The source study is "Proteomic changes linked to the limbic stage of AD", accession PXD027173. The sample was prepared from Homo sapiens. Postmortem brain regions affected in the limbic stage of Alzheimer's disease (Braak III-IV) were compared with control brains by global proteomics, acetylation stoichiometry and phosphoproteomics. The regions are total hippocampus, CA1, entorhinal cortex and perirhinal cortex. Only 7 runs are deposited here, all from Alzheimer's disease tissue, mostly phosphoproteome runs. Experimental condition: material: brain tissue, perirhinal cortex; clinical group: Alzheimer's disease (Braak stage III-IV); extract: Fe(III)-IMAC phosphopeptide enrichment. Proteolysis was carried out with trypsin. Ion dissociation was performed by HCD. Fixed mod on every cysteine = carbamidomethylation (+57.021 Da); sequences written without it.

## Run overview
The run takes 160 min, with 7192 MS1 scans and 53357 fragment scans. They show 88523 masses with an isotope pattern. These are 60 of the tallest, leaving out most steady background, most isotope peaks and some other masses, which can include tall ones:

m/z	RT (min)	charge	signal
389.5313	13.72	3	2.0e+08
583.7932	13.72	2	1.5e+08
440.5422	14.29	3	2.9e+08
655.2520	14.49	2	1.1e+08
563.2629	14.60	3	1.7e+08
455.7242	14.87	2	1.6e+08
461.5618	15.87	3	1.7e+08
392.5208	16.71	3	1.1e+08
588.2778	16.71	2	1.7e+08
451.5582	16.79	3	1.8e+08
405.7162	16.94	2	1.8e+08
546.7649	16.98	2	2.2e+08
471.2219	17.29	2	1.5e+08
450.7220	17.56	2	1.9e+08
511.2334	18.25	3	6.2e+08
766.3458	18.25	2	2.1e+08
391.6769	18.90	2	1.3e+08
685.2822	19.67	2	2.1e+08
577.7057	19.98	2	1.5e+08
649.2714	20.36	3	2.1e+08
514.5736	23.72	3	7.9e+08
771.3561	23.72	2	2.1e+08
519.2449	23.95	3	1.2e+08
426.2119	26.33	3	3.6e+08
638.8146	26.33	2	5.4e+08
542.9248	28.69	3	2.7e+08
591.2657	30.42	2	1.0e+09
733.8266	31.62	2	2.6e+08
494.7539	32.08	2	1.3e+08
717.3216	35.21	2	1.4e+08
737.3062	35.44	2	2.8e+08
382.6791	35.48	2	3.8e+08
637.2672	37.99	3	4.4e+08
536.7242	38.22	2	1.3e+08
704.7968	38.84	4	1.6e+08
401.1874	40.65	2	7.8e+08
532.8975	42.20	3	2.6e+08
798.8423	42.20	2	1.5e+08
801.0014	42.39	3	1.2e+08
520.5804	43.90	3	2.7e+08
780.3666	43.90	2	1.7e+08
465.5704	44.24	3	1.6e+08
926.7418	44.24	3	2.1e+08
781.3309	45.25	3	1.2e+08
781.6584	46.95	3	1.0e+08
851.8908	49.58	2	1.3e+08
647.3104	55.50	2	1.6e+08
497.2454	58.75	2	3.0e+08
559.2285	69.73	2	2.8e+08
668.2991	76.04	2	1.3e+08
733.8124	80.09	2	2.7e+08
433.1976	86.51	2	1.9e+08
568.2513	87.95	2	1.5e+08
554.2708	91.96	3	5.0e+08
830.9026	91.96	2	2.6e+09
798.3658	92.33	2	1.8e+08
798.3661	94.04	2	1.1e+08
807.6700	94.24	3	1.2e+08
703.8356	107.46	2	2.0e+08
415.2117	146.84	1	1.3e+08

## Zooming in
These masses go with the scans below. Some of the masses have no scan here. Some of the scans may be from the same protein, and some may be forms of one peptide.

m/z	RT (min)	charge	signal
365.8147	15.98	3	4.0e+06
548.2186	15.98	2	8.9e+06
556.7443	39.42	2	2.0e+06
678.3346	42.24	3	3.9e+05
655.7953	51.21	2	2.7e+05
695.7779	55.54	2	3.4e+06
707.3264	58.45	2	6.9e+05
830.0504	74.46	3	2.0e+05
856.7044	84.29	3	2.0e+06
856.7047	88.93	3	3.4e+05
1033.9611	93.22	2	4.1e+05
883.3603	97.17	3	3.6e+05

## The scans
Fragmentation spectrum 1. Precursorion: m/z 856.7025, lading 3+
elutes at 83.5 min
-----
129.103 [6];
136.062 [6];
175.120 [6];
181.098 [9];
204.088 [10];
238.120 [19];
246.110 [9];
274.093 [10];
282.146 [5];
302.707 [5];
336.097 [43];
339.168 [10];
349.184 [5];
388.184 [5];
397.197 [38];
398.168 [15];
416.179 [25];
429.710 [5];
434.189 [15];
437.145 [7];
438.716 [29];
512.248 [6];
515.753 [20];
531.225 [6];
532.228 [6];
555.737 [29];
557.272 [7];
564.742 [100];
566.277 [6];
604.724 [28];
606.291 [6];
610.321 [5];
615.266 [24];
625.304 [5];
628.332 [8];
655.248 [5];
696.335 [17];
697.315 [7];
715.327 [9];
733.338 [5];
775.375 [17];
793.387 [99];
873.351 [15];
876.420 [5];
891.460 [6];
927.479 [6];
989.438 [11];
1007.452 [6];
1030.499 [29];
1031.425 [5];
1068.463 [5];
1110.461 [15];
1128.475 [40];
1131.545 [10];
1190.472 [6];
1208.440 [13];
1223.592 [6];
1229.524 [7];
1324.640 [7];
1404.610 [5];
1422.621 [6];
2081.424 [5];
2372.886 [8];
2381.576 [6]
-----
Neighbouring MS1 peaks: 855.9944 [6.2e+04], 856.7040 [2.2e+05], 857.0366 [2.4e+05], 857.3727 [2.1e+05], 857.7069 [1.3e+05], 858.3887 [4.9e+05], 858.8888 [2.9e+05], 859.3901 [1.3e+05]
Proposed sequence: SGTSTPTTPGS[Phospho]TAITPGT[Phospho]PPSYSSR - 0.50; alternatively SGTSTPTTPGST[Phospho]AITPGT[Phospho]PPSYSSR - 0.35; alternatively SGTSTPTT[Phospho]PGSTAITPGT[Phospho]PPSYSSR - 0.10
Localization is not certain.
Protein: Microtubule-associated protein 2 (MAP2, P11137)
Peak assignments for the first candidate:
* 564.74 = y10^2+
* 793.39 = y7
* 336.10 = int PGT[Phospho]
* 1128.48 = y10
* 397.20 = y7^2+
* 1030.50 = y10-H3PO4
* 438.72 = y8-H3PO4^2+
* 555.74 = y10-H2O^2+
* 416.18 = b5-H2O
* 615.27 = y11^2+
* 515.75 = y10-H3PO4^2+
* 696.34 = y6
* 775.38 = y7-H2O
* 434.19 = b5
* 1110.46 = y10-H2O
* 1131.55 = y11-H3PO4
* 715.33 = b8-H2O
* 246.11 = b3
* 1229.52 = y11
* 437.15 = int TPGT[Phospho]
* 1422.62 = b15-H2O
* 175.12 = y1
* 512.25 = y4
* 566.28 = y11-H3PO4^2+
* 876.42 = y8-H3PO4
* 349.18 = y3
* 1031.43 = y9
* 282.15 = int PPS
* 733.34 = b8

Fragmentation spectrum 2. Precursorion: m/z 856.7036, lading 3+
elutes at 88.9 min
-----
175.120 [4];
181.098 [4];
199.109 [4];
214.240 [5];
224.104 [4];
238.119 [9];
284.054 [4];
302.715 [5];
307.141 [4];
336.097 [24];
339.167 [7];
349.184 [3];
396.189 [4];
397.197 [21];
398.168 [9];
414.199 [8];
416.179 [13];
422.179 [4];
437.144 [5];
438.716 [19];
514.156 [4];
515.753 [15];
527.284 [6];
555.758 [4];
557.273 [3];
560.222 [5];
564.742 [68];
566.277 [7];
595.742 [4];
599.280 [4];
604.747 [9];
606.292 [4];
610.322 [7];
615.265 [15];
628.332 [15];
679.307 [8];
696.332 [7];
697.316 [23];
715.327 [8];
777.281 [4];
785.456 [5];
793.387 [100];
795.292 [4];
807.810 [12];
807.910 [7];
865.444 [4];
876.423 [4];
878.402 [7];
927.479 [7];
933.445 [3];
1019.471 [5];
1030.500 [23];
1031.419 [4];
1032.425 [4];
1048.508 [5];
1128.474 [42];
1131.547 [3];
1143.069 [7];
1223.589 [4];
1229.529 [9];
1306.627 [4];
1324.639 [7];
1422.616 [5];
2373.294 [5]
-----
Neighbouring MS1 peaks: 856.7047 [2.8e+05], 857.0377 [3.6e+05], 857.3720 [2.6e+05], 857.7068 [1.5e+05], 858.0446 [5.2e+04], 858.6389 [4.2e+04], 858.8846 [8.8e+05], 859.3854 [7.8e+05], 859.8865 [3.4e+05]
Proposed sequence: SGTST[Phospho]PTTPGSTAITPGT[Phospho]PPSYSSR - 0.35; alternatively SGTS[Phospho]TPTTPGSTAITPGT[Phospho]PPSYSSR - 0.25; alternatively S[Phospho]GTSTPTTPGSTAITPGT[Phospho]PPSYSSR - 0.20; alternatively SGT[Phospho]STPTTPGSTAITPGT[Phospho]PPSYSSR - 0.10
Localization is not certain.
Protein: Microtubule-associated protein 2 (MAP2, P11137)
Peak assignments for the first candidate:
* 793.39 = y7
* 564.74 = y10^2+
* 1128.47 = y10
* 336.10 = int PGT[Phospho]
* 1030.50 = y10-H3PO4
* 397.20 = y7^2+
* 438.72 = y8-H3PO4^2+
* 615.27 = y11^2+
* 515.75 = y10-H3PO4^2+
* 416.18 = b5-H3PO4
* 1229.53 = y11
* 679.31 = y6-NH3
* 715.33 = b8-H3PO4
* 414.20 = int PGSTA
* 878.40 = y17^2+
* 696.33 = y6
* 566.28 = y11-H3PO4^2+
* 527.28 = int PGSTAI
* 437.14 = int TPGT[Phospho]
* 1019.47 = y20-NH3^2+
* 1422.62 = b15-H2O
* 599.28 = y5
* 199.11 = int PT
* 1032.43 = y9 isotope
* 795.29 = b8-H2O
* 175.12 = y1
* 1031.42 = y9
* 876.42 = y8-H3PO4
* 514.16 = b5
* 181.10 = int PT-H2O
* 1131.55 = y11-H3PO4
* 349.18 = y3
* 933.45 = y9-H3PO4

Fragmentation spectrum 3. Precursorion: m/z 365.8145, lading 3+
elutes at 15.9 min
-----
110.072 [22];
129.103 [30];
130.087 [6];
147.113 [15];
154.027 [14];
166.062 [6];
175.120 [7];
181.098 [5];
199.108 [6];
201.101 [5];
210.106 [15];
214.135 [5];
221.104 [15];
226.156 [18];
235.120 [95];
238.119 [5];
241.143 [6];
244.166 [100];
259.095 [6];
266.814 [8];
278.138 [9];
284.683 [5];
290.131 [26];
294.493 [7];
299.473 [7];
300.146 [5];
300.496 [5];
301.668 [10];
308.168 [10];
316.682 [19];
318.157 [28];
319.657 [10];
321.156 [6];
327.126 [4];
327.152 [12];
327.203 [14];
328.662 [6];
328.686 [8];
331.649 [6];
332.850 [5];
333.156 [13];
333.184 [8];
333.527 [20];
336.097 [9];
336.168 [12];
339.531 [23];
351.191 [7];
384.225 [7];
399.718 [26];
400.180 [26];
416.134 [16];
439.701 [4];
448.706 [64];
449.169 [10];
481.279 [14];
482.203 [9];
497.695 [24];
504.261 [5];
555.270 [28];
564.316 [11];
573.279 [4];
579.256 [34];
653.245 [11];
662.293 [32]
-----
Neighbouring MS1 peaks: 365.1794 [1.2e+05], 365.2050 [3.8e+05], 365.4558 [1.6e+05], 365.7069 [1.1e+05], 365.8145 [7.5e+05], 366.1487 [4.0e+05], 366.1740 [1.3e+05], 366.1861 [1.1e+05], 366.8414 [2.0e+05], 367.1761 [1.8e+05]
Proposed sequence: TPHT[Phospho]PGT[Phospho]PK - 0.99
Protein: Microtubule-associated protein 2 (MAP2, P11137)
Peak assignments:
* 244.17 = y2
* 235.12 = int PH
* 448.71 = y8-H3PO4^2+
* 579.26 = y5
* 662.29 = y6-H3PO4
* 129.10 = y1-H2O
* 318.16 = b3-H2O
* 400.18 = y7-H3PO4^2+
* 290.13 = y5^2+
* 497.70 = y8^2+
* 110.07 = imm H
* 226.16 = y2-H2O
* 416.13 = int PHT[Phospho]
* 210.11 = b4-H3PO4^2+
* 147.11 = y1
* 481.28 = y5-H3PO4
* 327.20 = y3-H3PO4
* 333.16 = prec-H3PO4^3+
* 336.17 = b3
* 653.25 = b6-H2O
* 449.17 = y7^2+
* 336.10 = int T[Phospho]PG
* 482.20 = y4
* 384.23 = y4-H3PO4
* 331.65 = y6-H3PO4^2+
* 241.14 = y5-H3PO4^2+
* 130.09 = y1-NH3
* 199.11 = b2
* 259.10 = b4^2+
* 181.10 = b2-H2O
* 573.28 = b6-H3PO4
* 327.13 = b6-H2O^2+

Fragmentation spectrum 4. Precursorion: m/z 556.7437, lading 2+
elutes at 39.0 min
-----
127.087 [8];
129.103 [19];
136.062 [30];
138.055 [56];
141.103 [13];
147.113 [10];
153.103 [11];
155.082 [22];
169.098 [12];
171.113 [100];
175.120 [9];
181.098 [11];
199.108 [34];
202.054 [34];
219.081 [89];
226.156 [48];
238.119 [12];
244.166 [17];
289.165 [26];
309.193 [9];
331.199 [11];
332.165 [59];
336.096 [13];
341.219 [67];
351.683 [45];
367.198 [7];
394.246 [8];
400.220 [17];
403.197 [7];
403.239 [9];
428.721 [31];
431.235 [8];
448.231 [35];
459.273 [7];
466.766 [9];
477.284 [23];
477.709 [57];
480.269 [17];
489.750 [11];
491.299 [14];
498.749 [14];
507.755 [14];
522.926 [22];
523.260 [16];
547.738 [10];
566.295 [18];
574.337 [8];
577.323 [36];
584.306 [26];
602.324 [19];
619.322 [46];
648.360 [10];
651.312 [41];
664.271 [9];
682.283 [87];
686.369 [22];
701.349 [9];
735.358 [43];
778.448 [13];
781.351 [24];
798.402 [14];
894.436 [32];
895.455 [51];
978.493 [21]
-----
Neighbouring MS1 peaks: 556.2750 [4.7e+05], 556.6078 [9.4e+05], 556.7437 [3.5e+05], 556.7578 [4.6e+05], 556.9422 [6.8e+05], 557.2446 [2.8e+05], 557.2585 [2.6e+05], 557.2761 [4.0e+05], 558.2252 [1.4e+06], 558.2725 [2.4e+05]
Proposed sequence: GTPGT[Phospho]PSYPR - 0.70; alternatively other - 0.30
Protein: Microtubule-associated protein 2 (MAP2, P11137), if the peptide is right
Peak assignments:
* 477.71 = y8^2+
* 619.32 = y5
* 351.68 = y6-H3PO4^2+
* 428.72 = y8-H3PO4^2+
* 507.76 = prec-H3PO4^2+
* 238.12 = b3-H2O
* 547.74 = prec-H2O^2+
* 175.12 = y1

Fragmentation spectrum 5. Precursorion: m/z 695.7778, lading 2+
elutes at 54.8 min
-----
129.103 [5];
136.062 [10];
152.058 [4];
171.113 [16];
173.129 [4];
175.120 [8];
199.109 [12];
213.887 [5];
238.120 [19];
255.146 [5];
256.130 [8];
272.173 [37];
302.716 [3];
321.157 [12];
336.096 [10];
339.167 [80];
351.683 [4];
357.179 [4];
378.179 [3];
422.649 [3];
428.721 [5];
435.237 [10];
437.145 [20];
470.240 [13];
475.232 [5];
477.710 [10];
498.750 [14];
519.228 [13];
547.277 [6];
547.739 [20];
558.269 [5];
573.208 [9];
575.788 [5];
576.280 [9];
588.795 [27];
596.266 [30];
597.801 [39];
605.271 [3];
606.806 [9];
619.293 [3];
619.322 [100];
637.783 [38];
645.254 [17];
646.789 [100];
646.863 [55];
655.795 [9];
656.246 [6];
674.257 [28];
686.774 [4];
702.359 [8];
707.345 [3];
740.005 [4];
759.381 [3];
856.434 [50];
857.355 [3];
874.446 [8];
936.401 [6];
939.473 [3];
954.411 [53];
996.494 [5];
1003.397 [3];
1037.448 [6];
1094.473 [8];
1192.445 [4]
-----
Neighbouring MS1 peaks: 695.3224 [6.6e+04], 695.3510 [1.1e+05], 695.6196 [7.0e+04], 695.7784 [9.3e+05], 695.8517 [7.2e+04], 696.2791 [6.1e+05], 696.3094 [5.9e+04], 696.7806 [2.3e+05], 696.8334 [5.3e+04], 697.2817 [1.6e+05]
Proposed sequence: TPGT[Phospho]PGT[Phospho]PSYPR - 0.99
Protein: Microtubule-associated protein 2 (MAP2, P11137)
Peak assignments:
* 619.32 = y5
* 646.79 = prec-H3PO4^2+
* 339.17 = b4-H3PO4
* 954.41 = y8
* 856.43 = y8-H3PO4
* 272.17 = y2
* 596.27 = y11-H3PO4^2+
* 674.26 = b7-H3PO4
* 547.74 = y10-H3PO4^2+
* 437.15 = b4
* 238.12 = b3-H2O
* 645.25 = y11^2+
* 171.11 = a2
* 519.23 = y9-H3PO4^2+
* 199.11 = b2
* 435.24 = y3
* 336.10 = int PGT[Phospho]
* 477.71 = y8^2+
* 573.21 = b6-H2O
* 702.36 = y6-H3PO4
* 175.12 = y1
* 256.13 = b3
* 1094.47 = y10-H3PO4
* 1037.45 = y9-H3PO4
* 936.40 = y8-H2O
* 428.72 = y8-H3PO4^2+
* 255.15 = y2-NH3
* 686.77 = prec-H2O^2+
* 1192.45 = y10
* 351.68 = y6-H3PO4^2+
* 759.38 = y7-H3PO4
* 857.36 = y7

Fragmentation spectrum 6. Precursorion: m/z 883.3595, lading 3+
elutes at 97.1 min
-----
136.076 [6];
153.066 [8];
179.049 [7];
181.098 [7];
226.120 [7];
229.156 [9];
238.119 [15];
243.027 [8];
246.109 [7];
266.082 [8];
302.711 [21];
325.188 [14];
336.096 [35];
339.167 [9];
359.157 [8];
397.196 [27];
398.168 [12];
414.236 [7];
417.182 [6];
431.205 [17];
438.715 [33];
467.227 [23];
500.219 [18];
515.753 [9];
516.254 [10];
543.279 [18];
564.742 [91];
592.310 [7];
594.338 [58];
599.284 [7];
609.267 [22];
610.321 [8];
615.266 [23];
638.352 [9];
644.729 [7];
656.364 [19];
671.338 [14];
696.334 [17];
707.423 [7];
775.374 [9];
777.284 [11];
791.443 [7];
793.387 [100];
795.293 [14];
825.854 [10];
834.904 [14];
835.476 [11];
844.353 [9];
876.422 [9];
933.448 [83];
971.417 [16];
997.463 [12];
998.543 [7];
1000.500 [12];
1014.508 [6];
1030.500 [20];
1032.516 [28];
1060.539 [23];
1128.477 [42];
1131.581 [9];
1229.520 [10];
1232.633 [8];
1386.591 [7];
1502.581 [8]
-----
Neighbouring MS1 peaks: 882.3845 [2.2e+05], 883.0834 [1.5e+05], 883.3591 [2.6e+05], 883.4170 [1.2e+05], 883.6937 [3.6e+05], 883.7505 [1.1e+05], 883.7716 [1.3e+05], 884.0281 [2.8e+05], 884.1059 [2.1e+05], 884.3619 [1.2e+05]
Proposed sequence: SGTST[Phospho]PTT[Phospho]PGSTAITPGT[Phospho]PPSYSSR - 0.35; alternatively SGTS[Phospho]TPTT[Phospho]PGSTAITPGT[Phospho]PPSYSSR - 0.10; alternatively SGTS[Phospho]T[Phospho]PTTPGSTAITPGT[Phospho]PPSYSSR - 0.10; alternatively SGTST[Phospho]PT[Phospho]TPGSTAITPGT[Phospho]PPSYSSR - 0.10; alternatively other - 0.35
Localization is not certain.
Protein: Microtubule-associated protein 2 (MAP2, P11137), if the peptide is right
Peak assignments for the first candidate:
* 793.39 = y7
* 564.74 = y10^2+
* 933.45 = y9-H3PO4
* 1128.48 = y10
* 336.10 = int T[Phospho]PG
* 438.72 = y8-H3PO4^2+
* 397.20 = y7^2+
* 467.23 = y9-H3PO4^2+
* 615.27 = y11^2+
* 1030.50 = y10-H3PO4
* 696.33 = y6
* 795.29 = b8-H3PO4
* 516.25 = y10-H3PO4^2+ isotope
* 1229.52 = y11
* 515.75 = y10-H3PO4^2+
* 775.37 = y7-H2O
* 876.42 = y8-H3PO4
* 1502.58 = b15-H2O
* 599.28 = y5
* 246.11 = b3
* 136.08 = imm Y

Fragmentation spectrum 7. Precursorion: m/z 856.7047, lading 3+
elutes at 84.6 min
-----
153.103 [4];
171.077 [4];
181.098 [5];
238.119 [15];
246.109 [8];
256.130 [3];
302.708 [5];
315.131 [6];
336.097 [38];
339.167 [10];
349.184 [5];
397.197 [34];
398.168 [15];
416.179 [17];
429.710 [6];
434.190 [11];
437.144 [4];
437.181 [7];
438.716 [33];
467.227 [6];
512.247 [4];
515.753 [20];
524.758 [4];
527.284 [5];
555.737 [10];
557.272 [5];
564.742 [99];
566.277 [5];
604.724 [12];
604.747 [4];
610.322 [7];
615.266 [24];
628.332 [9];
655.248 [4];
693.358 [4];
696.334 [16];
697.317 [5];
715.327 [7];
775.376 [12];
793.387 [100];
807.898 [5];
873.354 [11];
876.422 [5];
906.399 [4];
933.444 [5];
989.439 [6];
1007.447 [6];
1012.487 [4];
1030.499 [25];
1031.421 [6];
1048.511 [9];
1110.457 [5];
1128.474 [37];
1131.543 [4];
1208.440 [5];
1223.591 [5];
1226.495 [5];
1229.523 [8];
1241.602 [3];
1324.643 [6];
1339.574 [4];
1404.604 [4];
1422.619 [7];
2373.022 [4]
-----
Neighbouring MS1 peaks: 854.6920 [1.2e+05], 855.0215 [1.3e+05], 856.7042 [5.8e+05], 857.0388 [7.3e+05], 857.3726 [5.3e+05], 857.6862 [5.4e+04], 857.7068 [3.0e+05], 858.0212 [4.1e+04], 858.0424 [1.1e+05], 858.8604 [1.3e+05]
Proposed sequence: SGTSTPTT[Phospho]PGSTAITPGT[Phospho]PPSYSSR - 0.55; alternatively SGTSTPT[Phospho]TPGSTAITPGT[Phospho]PPSYSSR - 0.15; alternatively SGTSTPTTPGS[Phospho]TAITPGT[Phospho]PPSYSSR - 0.15; alternatively SGTSTPTTPGST[Phospho]AITPGT[Phospho]PPSYSSR - 0.05
Localization is not certain.
Protein: Microtubule-associated protein 2 (MAP2, P11137)
Peak assignments for the first candidate:
* 793.39 = y7
* 564.74 = y10^2+
* 336.10 = int T[Phospho]PG
* 1128.47 = y10
* 397.20 = y7^2+
* 438.72 = y8-H3PO4^2+
* 1030.50 = y10-H3PO4
* 615.27 = y11^2+
* 515.75 = y10-H3PO4^2+
* 416.18 = b5-H2O
* 696.33 = y6
* 238.12 = int TPG-H2O
* 775.38 = y7-H2O
* 434.19 = b5
* 555.74 = y10-H2O^2+
* 246.11 = b3
* 1229.52 = y11
* 1422.62 = b15-H2O
* 715.33 = b8-H3PO4
* 467.23 = y9-H3PO4^2+
* 1031.42 = y9
* 315.13 = b4-H2O
* 566.28 = y11-H3PO4^2+
* 1110.46 = y10-H2O
* 933.44 = y9-H3PO4
* 876.42 = y8-H3PO4
* 349.18 = y3
* 1226.50 = b13
* 527.28 = int PGSTAI
* 1131.54 = y11-H3PO4
* 512.25 = y4
* 437.14 = int TT[Phospho]PG
* 1339.57 = b14
* 1241.60 = b14-H3PO4
* 256.13 = int TPG

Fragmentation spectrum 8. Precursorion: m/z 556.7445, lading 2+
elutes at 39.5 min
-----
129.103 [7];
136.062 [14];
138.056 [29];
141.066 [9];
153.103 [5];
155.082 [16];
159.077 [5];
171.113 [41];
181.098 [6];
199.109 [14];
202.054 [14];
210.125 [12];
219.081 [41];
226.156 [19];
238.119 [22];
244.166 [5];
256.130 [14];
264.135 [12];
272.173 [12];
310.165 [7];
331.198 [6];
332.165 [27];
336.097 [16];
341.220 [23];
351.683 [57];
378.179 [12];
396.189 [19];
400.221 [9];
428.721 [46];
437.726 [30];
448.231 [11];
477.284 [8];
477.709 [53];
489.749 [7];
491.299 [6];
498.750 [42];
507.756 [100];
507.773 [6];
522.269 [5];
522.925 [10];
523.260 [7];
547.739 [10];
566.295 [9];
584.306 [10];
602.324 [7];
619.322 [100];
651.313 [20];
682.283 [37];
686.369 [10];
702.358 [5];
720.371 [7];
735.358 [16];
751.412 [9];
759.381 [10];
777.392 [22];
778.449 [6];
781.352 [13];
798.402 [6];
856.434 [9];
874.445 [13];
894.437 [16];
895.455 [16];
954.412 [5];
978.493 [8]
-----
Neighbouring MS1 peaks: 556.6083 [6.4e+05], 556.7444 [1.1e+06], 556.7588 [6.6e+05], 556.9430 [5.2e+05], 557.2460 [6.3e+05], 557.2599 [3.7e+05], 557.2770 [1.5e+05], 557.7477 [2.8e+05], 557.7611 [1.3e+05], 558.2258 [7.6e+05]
Proposed sequence: GTPGT[Phospho]PSYPR - 0.50; alternatively GT[Phospho]PGTPSYPR - 0.50
Localization is not certain.
Protein: Microtubule-associated protein 2 (MAP2, P11137)
Peak assignments for the first candidate:
* 507.76 = prec-H3PO4^2+
* 619.32 = y5
* 351.68 = y6-H3PO4^2+
* 477.71 = y8^2+
* 428.72 = y8-H3PO4^2+
* 171.11 = int TP-CO
* 238.12 = b3-H2O
* 396.19 = b5-H3PO4
* 155.08 = int PG
* 336.10 = int PGT[Phospho]
* 199.11 = int TP
* 256.13 = b3
* 272.17 = y2
* 759.38 = y7-H3PO4
* 547.74 = prec-H2O^2+
* 141.07 = b2-H2O
* 856.43 = y8-H3PO4
* 310.17 = y5^2+
* 181.10 = int TP-H2O
* 159.08 = b2
* 522.27 = y4
* 954.41 = y8
* 702.36 = y6-H3PO4

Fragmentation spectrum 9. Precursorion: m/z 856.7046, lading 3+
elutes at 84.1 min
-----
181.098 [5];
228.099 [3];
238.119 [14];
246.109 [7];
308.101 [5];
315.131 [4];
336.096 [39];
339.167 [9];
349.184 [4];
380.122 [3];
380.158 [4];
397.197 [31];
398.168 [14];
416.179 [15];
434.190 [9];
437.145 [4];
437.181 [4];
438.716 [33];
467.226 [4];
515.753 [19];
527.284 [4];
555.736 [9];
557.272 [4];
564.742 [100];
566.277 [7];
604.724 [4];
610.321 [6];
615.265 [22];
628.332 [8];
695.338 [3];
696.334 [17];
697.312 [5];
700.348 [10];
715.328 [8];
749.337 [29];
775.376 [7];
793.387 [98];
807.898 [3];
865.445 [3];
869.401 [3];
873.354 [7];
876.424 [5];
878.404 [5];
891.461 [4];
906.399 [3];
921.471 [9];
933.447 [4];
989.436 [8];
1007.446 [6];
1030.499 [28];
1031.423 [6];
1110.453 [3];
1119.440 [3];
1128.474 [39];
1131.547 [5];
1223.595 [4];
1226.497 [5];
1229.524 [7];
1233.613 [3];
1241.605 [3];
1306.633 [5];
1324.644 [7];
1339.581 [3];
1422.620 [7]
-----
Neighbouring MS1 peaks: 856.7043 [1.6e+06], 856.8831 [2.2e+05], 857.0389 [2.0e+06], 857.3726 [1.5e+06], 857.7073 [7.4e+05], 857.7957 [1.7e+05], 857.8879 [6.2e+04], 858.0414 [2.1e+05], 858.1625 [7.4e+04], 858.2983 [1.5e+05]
Proposed sequence: SGTSTPTT[Phospho]PGSTAITPGT[Phospho]PPSYSSR - 0.65; alternatively SGTSTPT[Phospho]TPGSTAITPGT[Phospho]PPSYSSR - 0.20
Localization is not certain.
Protein: Microtubule-associated protein 2 (MAP2, P11137)
Peak assignments for the first candidate:
* 564.74 = y10^2+
* 793.39 = y7
* 336.10 = int T[Phospho]PG
* 1128.47 = y10
* 438.72 = y8-H3PO4^2+
* 397.20 = y7^2+
* 749.34 = y14-NH3^2+
* 1030.50 = y10-H3PO4
* 615.27 = y11^2+
* 515.75 = y10-H3PO4^2+
* 696.33 = y6
* 416.18 = b5-H2O
* 434.19 = b5
* 555.74 = y10-H2O^2+
* 715.33 = b8-H3PO4
* 1422.62 = b15-H2O
* 775.38 = y7-H2O
* 246.11 = b3
* 1229.52 = y11
* 566.28 = y11-H3PO4^2+
* 1031.42 = y9
* 1131.55 = y11-H3PO4
* 876.42 = y8-H3PO4
* 1226.50 = b13
* 878.40 = y17^2+
* 933.45 = y9-H3PO4
* 315.13 = b4-H2O
* 527.28 = int PGSTAI
* 437.15 = int TT[Phospho]PG
* 349.18 = y3
* 467.23 = y9-H3PO4^2+
* 1241.61 = b14-H3PO4
* 869.40 = b10-H3PO4
* 380.12 = int PTT[Phospho]
* 228.10 = b3-H2O
* 1339.58 = b14

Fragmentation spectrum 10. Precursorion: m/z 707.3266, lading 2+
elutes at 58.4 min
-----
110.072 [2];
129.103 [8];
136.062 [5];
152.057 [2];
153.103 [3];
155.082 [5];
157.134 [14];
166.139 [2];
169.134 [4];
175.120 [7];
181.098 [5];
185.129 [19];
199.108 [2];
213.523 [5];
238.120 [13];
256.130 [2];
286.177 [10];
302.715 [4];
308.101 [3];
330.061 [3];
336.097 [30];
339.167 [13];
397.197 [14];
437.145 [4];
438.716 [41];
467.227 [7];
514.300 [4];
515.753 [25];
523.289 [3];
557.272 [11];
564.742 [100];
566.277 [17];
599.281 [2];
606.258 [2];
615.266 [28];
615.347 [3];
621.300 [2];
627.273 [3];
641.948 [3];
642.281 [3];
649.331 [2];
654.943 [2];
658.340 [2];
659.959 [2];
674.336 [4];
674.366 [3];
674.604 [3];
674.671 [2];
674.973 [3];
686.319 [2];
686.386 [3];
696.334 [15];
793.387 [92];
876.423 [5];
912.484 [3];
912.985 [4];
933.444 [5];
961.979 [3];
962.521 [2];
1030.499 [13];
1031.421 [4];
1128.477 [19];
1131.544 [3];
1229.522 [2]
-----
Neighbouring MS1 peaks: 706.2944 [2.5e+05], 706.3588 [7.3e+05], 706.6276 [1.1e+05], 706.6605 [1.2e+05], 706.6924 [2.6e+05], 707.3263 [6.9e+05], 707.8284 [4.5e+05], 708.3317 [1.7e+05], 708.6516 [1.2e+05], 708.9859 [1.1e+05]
Proposed sequence: AITPGT[Phospho]PPSYSSR - 0.99
Protein: Microtubule-associated protein 2 (MAP2, P11137)
Peak assignments:
* 564.74 = y10^2+
* 793.39 = y7
* 438.72 = y8-H3PO4^2+
* 336.10 = int PGT[Phospho]
* 615.27 = y11^2+
* 515.75 = y10-H3PO4^2+
* 185.13 = b2
* 1128.48 = y10
* 566.28 = y11-H3PO4^2+
* 696.33 = y6
* 157.13 = a2
* 397.20 = y7^2+
* 1030.50 = y10-H3PO4
* 238.12 = int TPG-H2O
* 286.18 = b3
* 467.23 = y9-H3PO4^2+
* 175.12 = y1
* 876.42 = y8-H3PO4
* 181.10 = int TP-H2O
* 155.08 = int PG
* 933.44 = y9-H3PO4
* 437.15 = int TPGT[Phospho]
* 1031.42 = y9
* 1131.54 = y11-H3PO4
* 523.29 = b6-H3PO4
* 599.28 = y5
* 606.26 = y11-H2O^2+
* 199.11 = int TP
* 1229.52 = y11
* 256.13 = int TPG
* 658.34 = prec-H3PO4^2+

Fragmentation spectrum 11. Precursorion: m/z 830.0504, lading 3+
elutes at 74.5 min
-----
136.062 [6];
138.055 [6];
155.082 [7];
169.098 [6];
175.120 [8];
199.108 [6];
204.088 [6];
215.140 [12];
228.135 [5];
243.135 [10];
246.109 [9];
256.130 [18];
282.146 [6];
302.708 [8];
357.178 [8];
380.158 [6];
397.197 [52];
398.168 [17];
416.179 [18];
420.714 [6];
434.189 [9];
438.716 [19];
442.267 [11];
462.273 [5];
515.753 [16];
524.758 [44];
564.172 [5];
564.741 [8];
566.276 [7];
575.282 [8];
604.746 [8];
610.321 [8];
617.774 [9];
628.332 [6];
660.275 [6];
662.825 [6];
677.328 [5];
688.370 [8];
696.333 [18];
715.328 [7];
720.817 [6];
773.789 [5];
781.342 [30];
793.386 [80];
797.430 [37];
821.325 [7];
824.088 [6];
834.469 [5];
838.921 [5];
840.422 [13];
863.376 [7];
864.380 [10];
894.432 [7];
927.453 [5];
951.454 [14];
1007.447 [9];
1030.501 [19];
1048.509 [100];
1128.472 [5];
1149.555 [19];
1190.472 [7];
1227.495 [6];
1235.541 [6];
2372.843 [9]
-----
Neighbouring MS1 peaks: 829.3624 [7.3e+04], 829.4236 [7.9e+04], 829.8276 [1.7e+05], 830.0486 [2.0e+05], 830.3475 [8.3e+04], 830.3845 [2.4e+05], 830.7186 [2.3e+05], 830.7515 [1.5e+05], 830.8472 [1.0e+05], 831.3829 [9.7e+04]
Proposed sequence: SGTSTPTT[Phospho]PGSTAITPGTPPSYSSR - 0.40; alternatively SGTSTPTTPGS[Phospho]TAITPGTPPSYSSR - 0.15; alternatively SGTSTPTTPGST[Phospho]AITPGTPPSYSSR - 0.10; alternatively SGTSTPT[Phospho]TPGSTAITPGTPPSYSSR - 0.10; alternatively other - 0.25
Localization is not certain.
Protein: Microtubule-associated protein 2 (MAP2, P11137), if the peptide is right
Peak assignments for the first candidate:
* 1048.51 = y10
* 793.39 = y7
* 397.20 = y7^2+
* 524.76 = y10^2+
* 438.72 = y8-H2O^2+
* 1149.56 = y11
* 1030.50 = y10-H2O
* 256.13 = int TPG
* 696.33 = y6
* 416.18 = b5-H2O
* 515.75 = y10-H2O^2+
* 951.45 = y9
* 215.14 = int IT
* 434.19 = b5
* 246.11 = b3
* 575.28 = y11^2+
* 175.12 = y1
* 357.18 = int TPGT
* 155.08 = int PG
* 894.43 = y8
* 715.33 = b8-H3PO4
* 566.28 = y11-H2O^2+
* 199.11 = int TP
* 282.15 = int PPS

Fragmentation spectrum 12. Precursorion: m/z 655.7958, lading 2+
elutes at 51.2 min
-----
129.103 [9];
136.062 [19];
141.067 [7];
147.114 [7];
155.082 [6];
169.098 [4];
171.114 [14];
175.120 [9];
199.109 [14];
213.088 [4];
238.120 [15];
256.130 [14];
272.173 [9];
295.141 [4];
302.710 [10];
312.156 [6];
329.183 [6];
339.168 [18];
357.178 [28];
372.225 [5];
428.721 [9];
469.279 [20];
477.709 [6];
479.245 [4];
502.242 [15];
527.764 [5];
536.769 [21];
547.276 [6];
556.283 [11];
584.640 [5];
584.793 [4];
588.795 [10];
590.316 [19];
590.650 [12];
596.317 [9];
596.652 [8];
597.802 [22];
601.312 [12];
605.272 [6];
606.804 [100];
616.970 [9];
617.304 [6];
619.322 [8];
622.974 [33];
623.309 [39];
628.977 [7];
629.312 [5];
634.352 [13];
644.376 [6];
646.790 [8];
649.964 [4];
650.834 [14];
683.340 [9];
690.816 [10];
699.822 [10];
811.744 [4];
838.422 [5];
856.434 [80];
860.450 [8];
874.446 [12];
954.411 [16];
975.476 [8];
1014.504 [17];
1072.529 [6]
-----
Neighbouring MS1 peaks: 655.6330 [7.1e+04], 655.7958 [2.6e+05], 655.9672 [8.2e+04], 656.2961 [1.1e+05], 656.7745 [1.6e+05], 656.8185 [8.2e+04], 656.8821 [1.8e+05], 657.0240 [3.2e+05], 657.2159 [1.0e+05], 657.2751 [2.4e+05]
Compared with scan 5, the neutral mass is about 79.96 Da lighter. The peaks in common include scan 5's b2, b3, y1, y2, y5, y8 and y8^2+. Shifted by that mass, divided by the ion's charge: that scan's b4 to 357.18, y11^2+ to 605.27.
Proposed sequence: TPGTPGT[Phospho]PSYPR - 0.85; alternatively TPGTPGTPS[Phospho]YPR - 0.15
Localization is not certain.
Protein: Microtubule-associated protein 2 (MAP2, P11137)
Peak assignments for the first candidate:
* 606.80 = prec-H3PO4^2+
* 856.43 = y8-H3PO4
* 357.18 = b4
* 339.17 = b4-H2O
* 1014.50 = y10-H3PO4
* 954.41 = y8
* 238.12 = b3-H2O
* 256.13 = b3
* 199.11 = b2
* 171.11 = a2
* 601.31 = y5-H2O
* 556.28 = y11-H3PO4^2+
* 272.17 = y2
* 428.72 = y8-H3PO4^2+
* 175.12 = y1
* 619.32 = y5
* 646.79 = prec-H2O^2+
* 477.71 = y8^2+
* 155.08 = int PG
* 329.18 = a4
* 605.27 = y11^2+
* 479.25 = y9-H3PO4^2+

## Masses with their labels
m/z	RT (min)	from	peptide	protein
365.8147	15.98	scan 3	TPHT[Phospho]PGT[Phospho]PK	MAP2
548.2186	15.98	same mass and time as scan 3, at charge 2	TPHT[Phospho]PGT[Phospho]PK	MAP2
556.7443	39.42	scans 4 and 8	GTPGT[Phospho]PSYPR (uncertain)	MAP2, if the peptide is right
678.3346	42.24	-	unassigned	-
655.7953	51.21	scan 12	TPGTPGT[Phospho]PSYPR (site uncertain)	MAP2
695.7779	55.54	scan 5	TPGT[Phospho]PGT[Phospho]PSYPR	MAP2
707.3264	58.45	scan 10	AITPGT[Phospho]PPSYSSR	MAP2
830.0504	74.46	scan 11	SGTSTPTT[Phospho]PGSTAITPGTPPSYSSR (only a guess)	MAP2, if the peptide is right
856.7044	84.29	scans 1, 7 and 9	SGTSTPTT[Phospho]PGSTAITPGT[Phospho]PPSYSSR (site uncertain)	MAP2
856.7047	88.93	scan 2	SGTST[Phospho]PTTPGSTAITPGT[Phospho]PPSYSSR (site uncertain)	MAP2
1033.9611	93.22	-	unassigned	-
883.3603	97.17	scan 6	SGTST[Phospho]PTT[Phospho]PGSTAITPGT[Phospho]PPSYSSR (only a guess)	MAP2, if the peptide is right

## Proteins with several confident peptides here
- Scans 1, 2, 3, 5, 7, 8, 9, 10 and 12: 5 peptides of Microtubule-associated protein 2 (MAP2, P11137). These scans cover residues 1588-1633 of its 1827 residues. Scans 4, 6 and 11 may belong here too.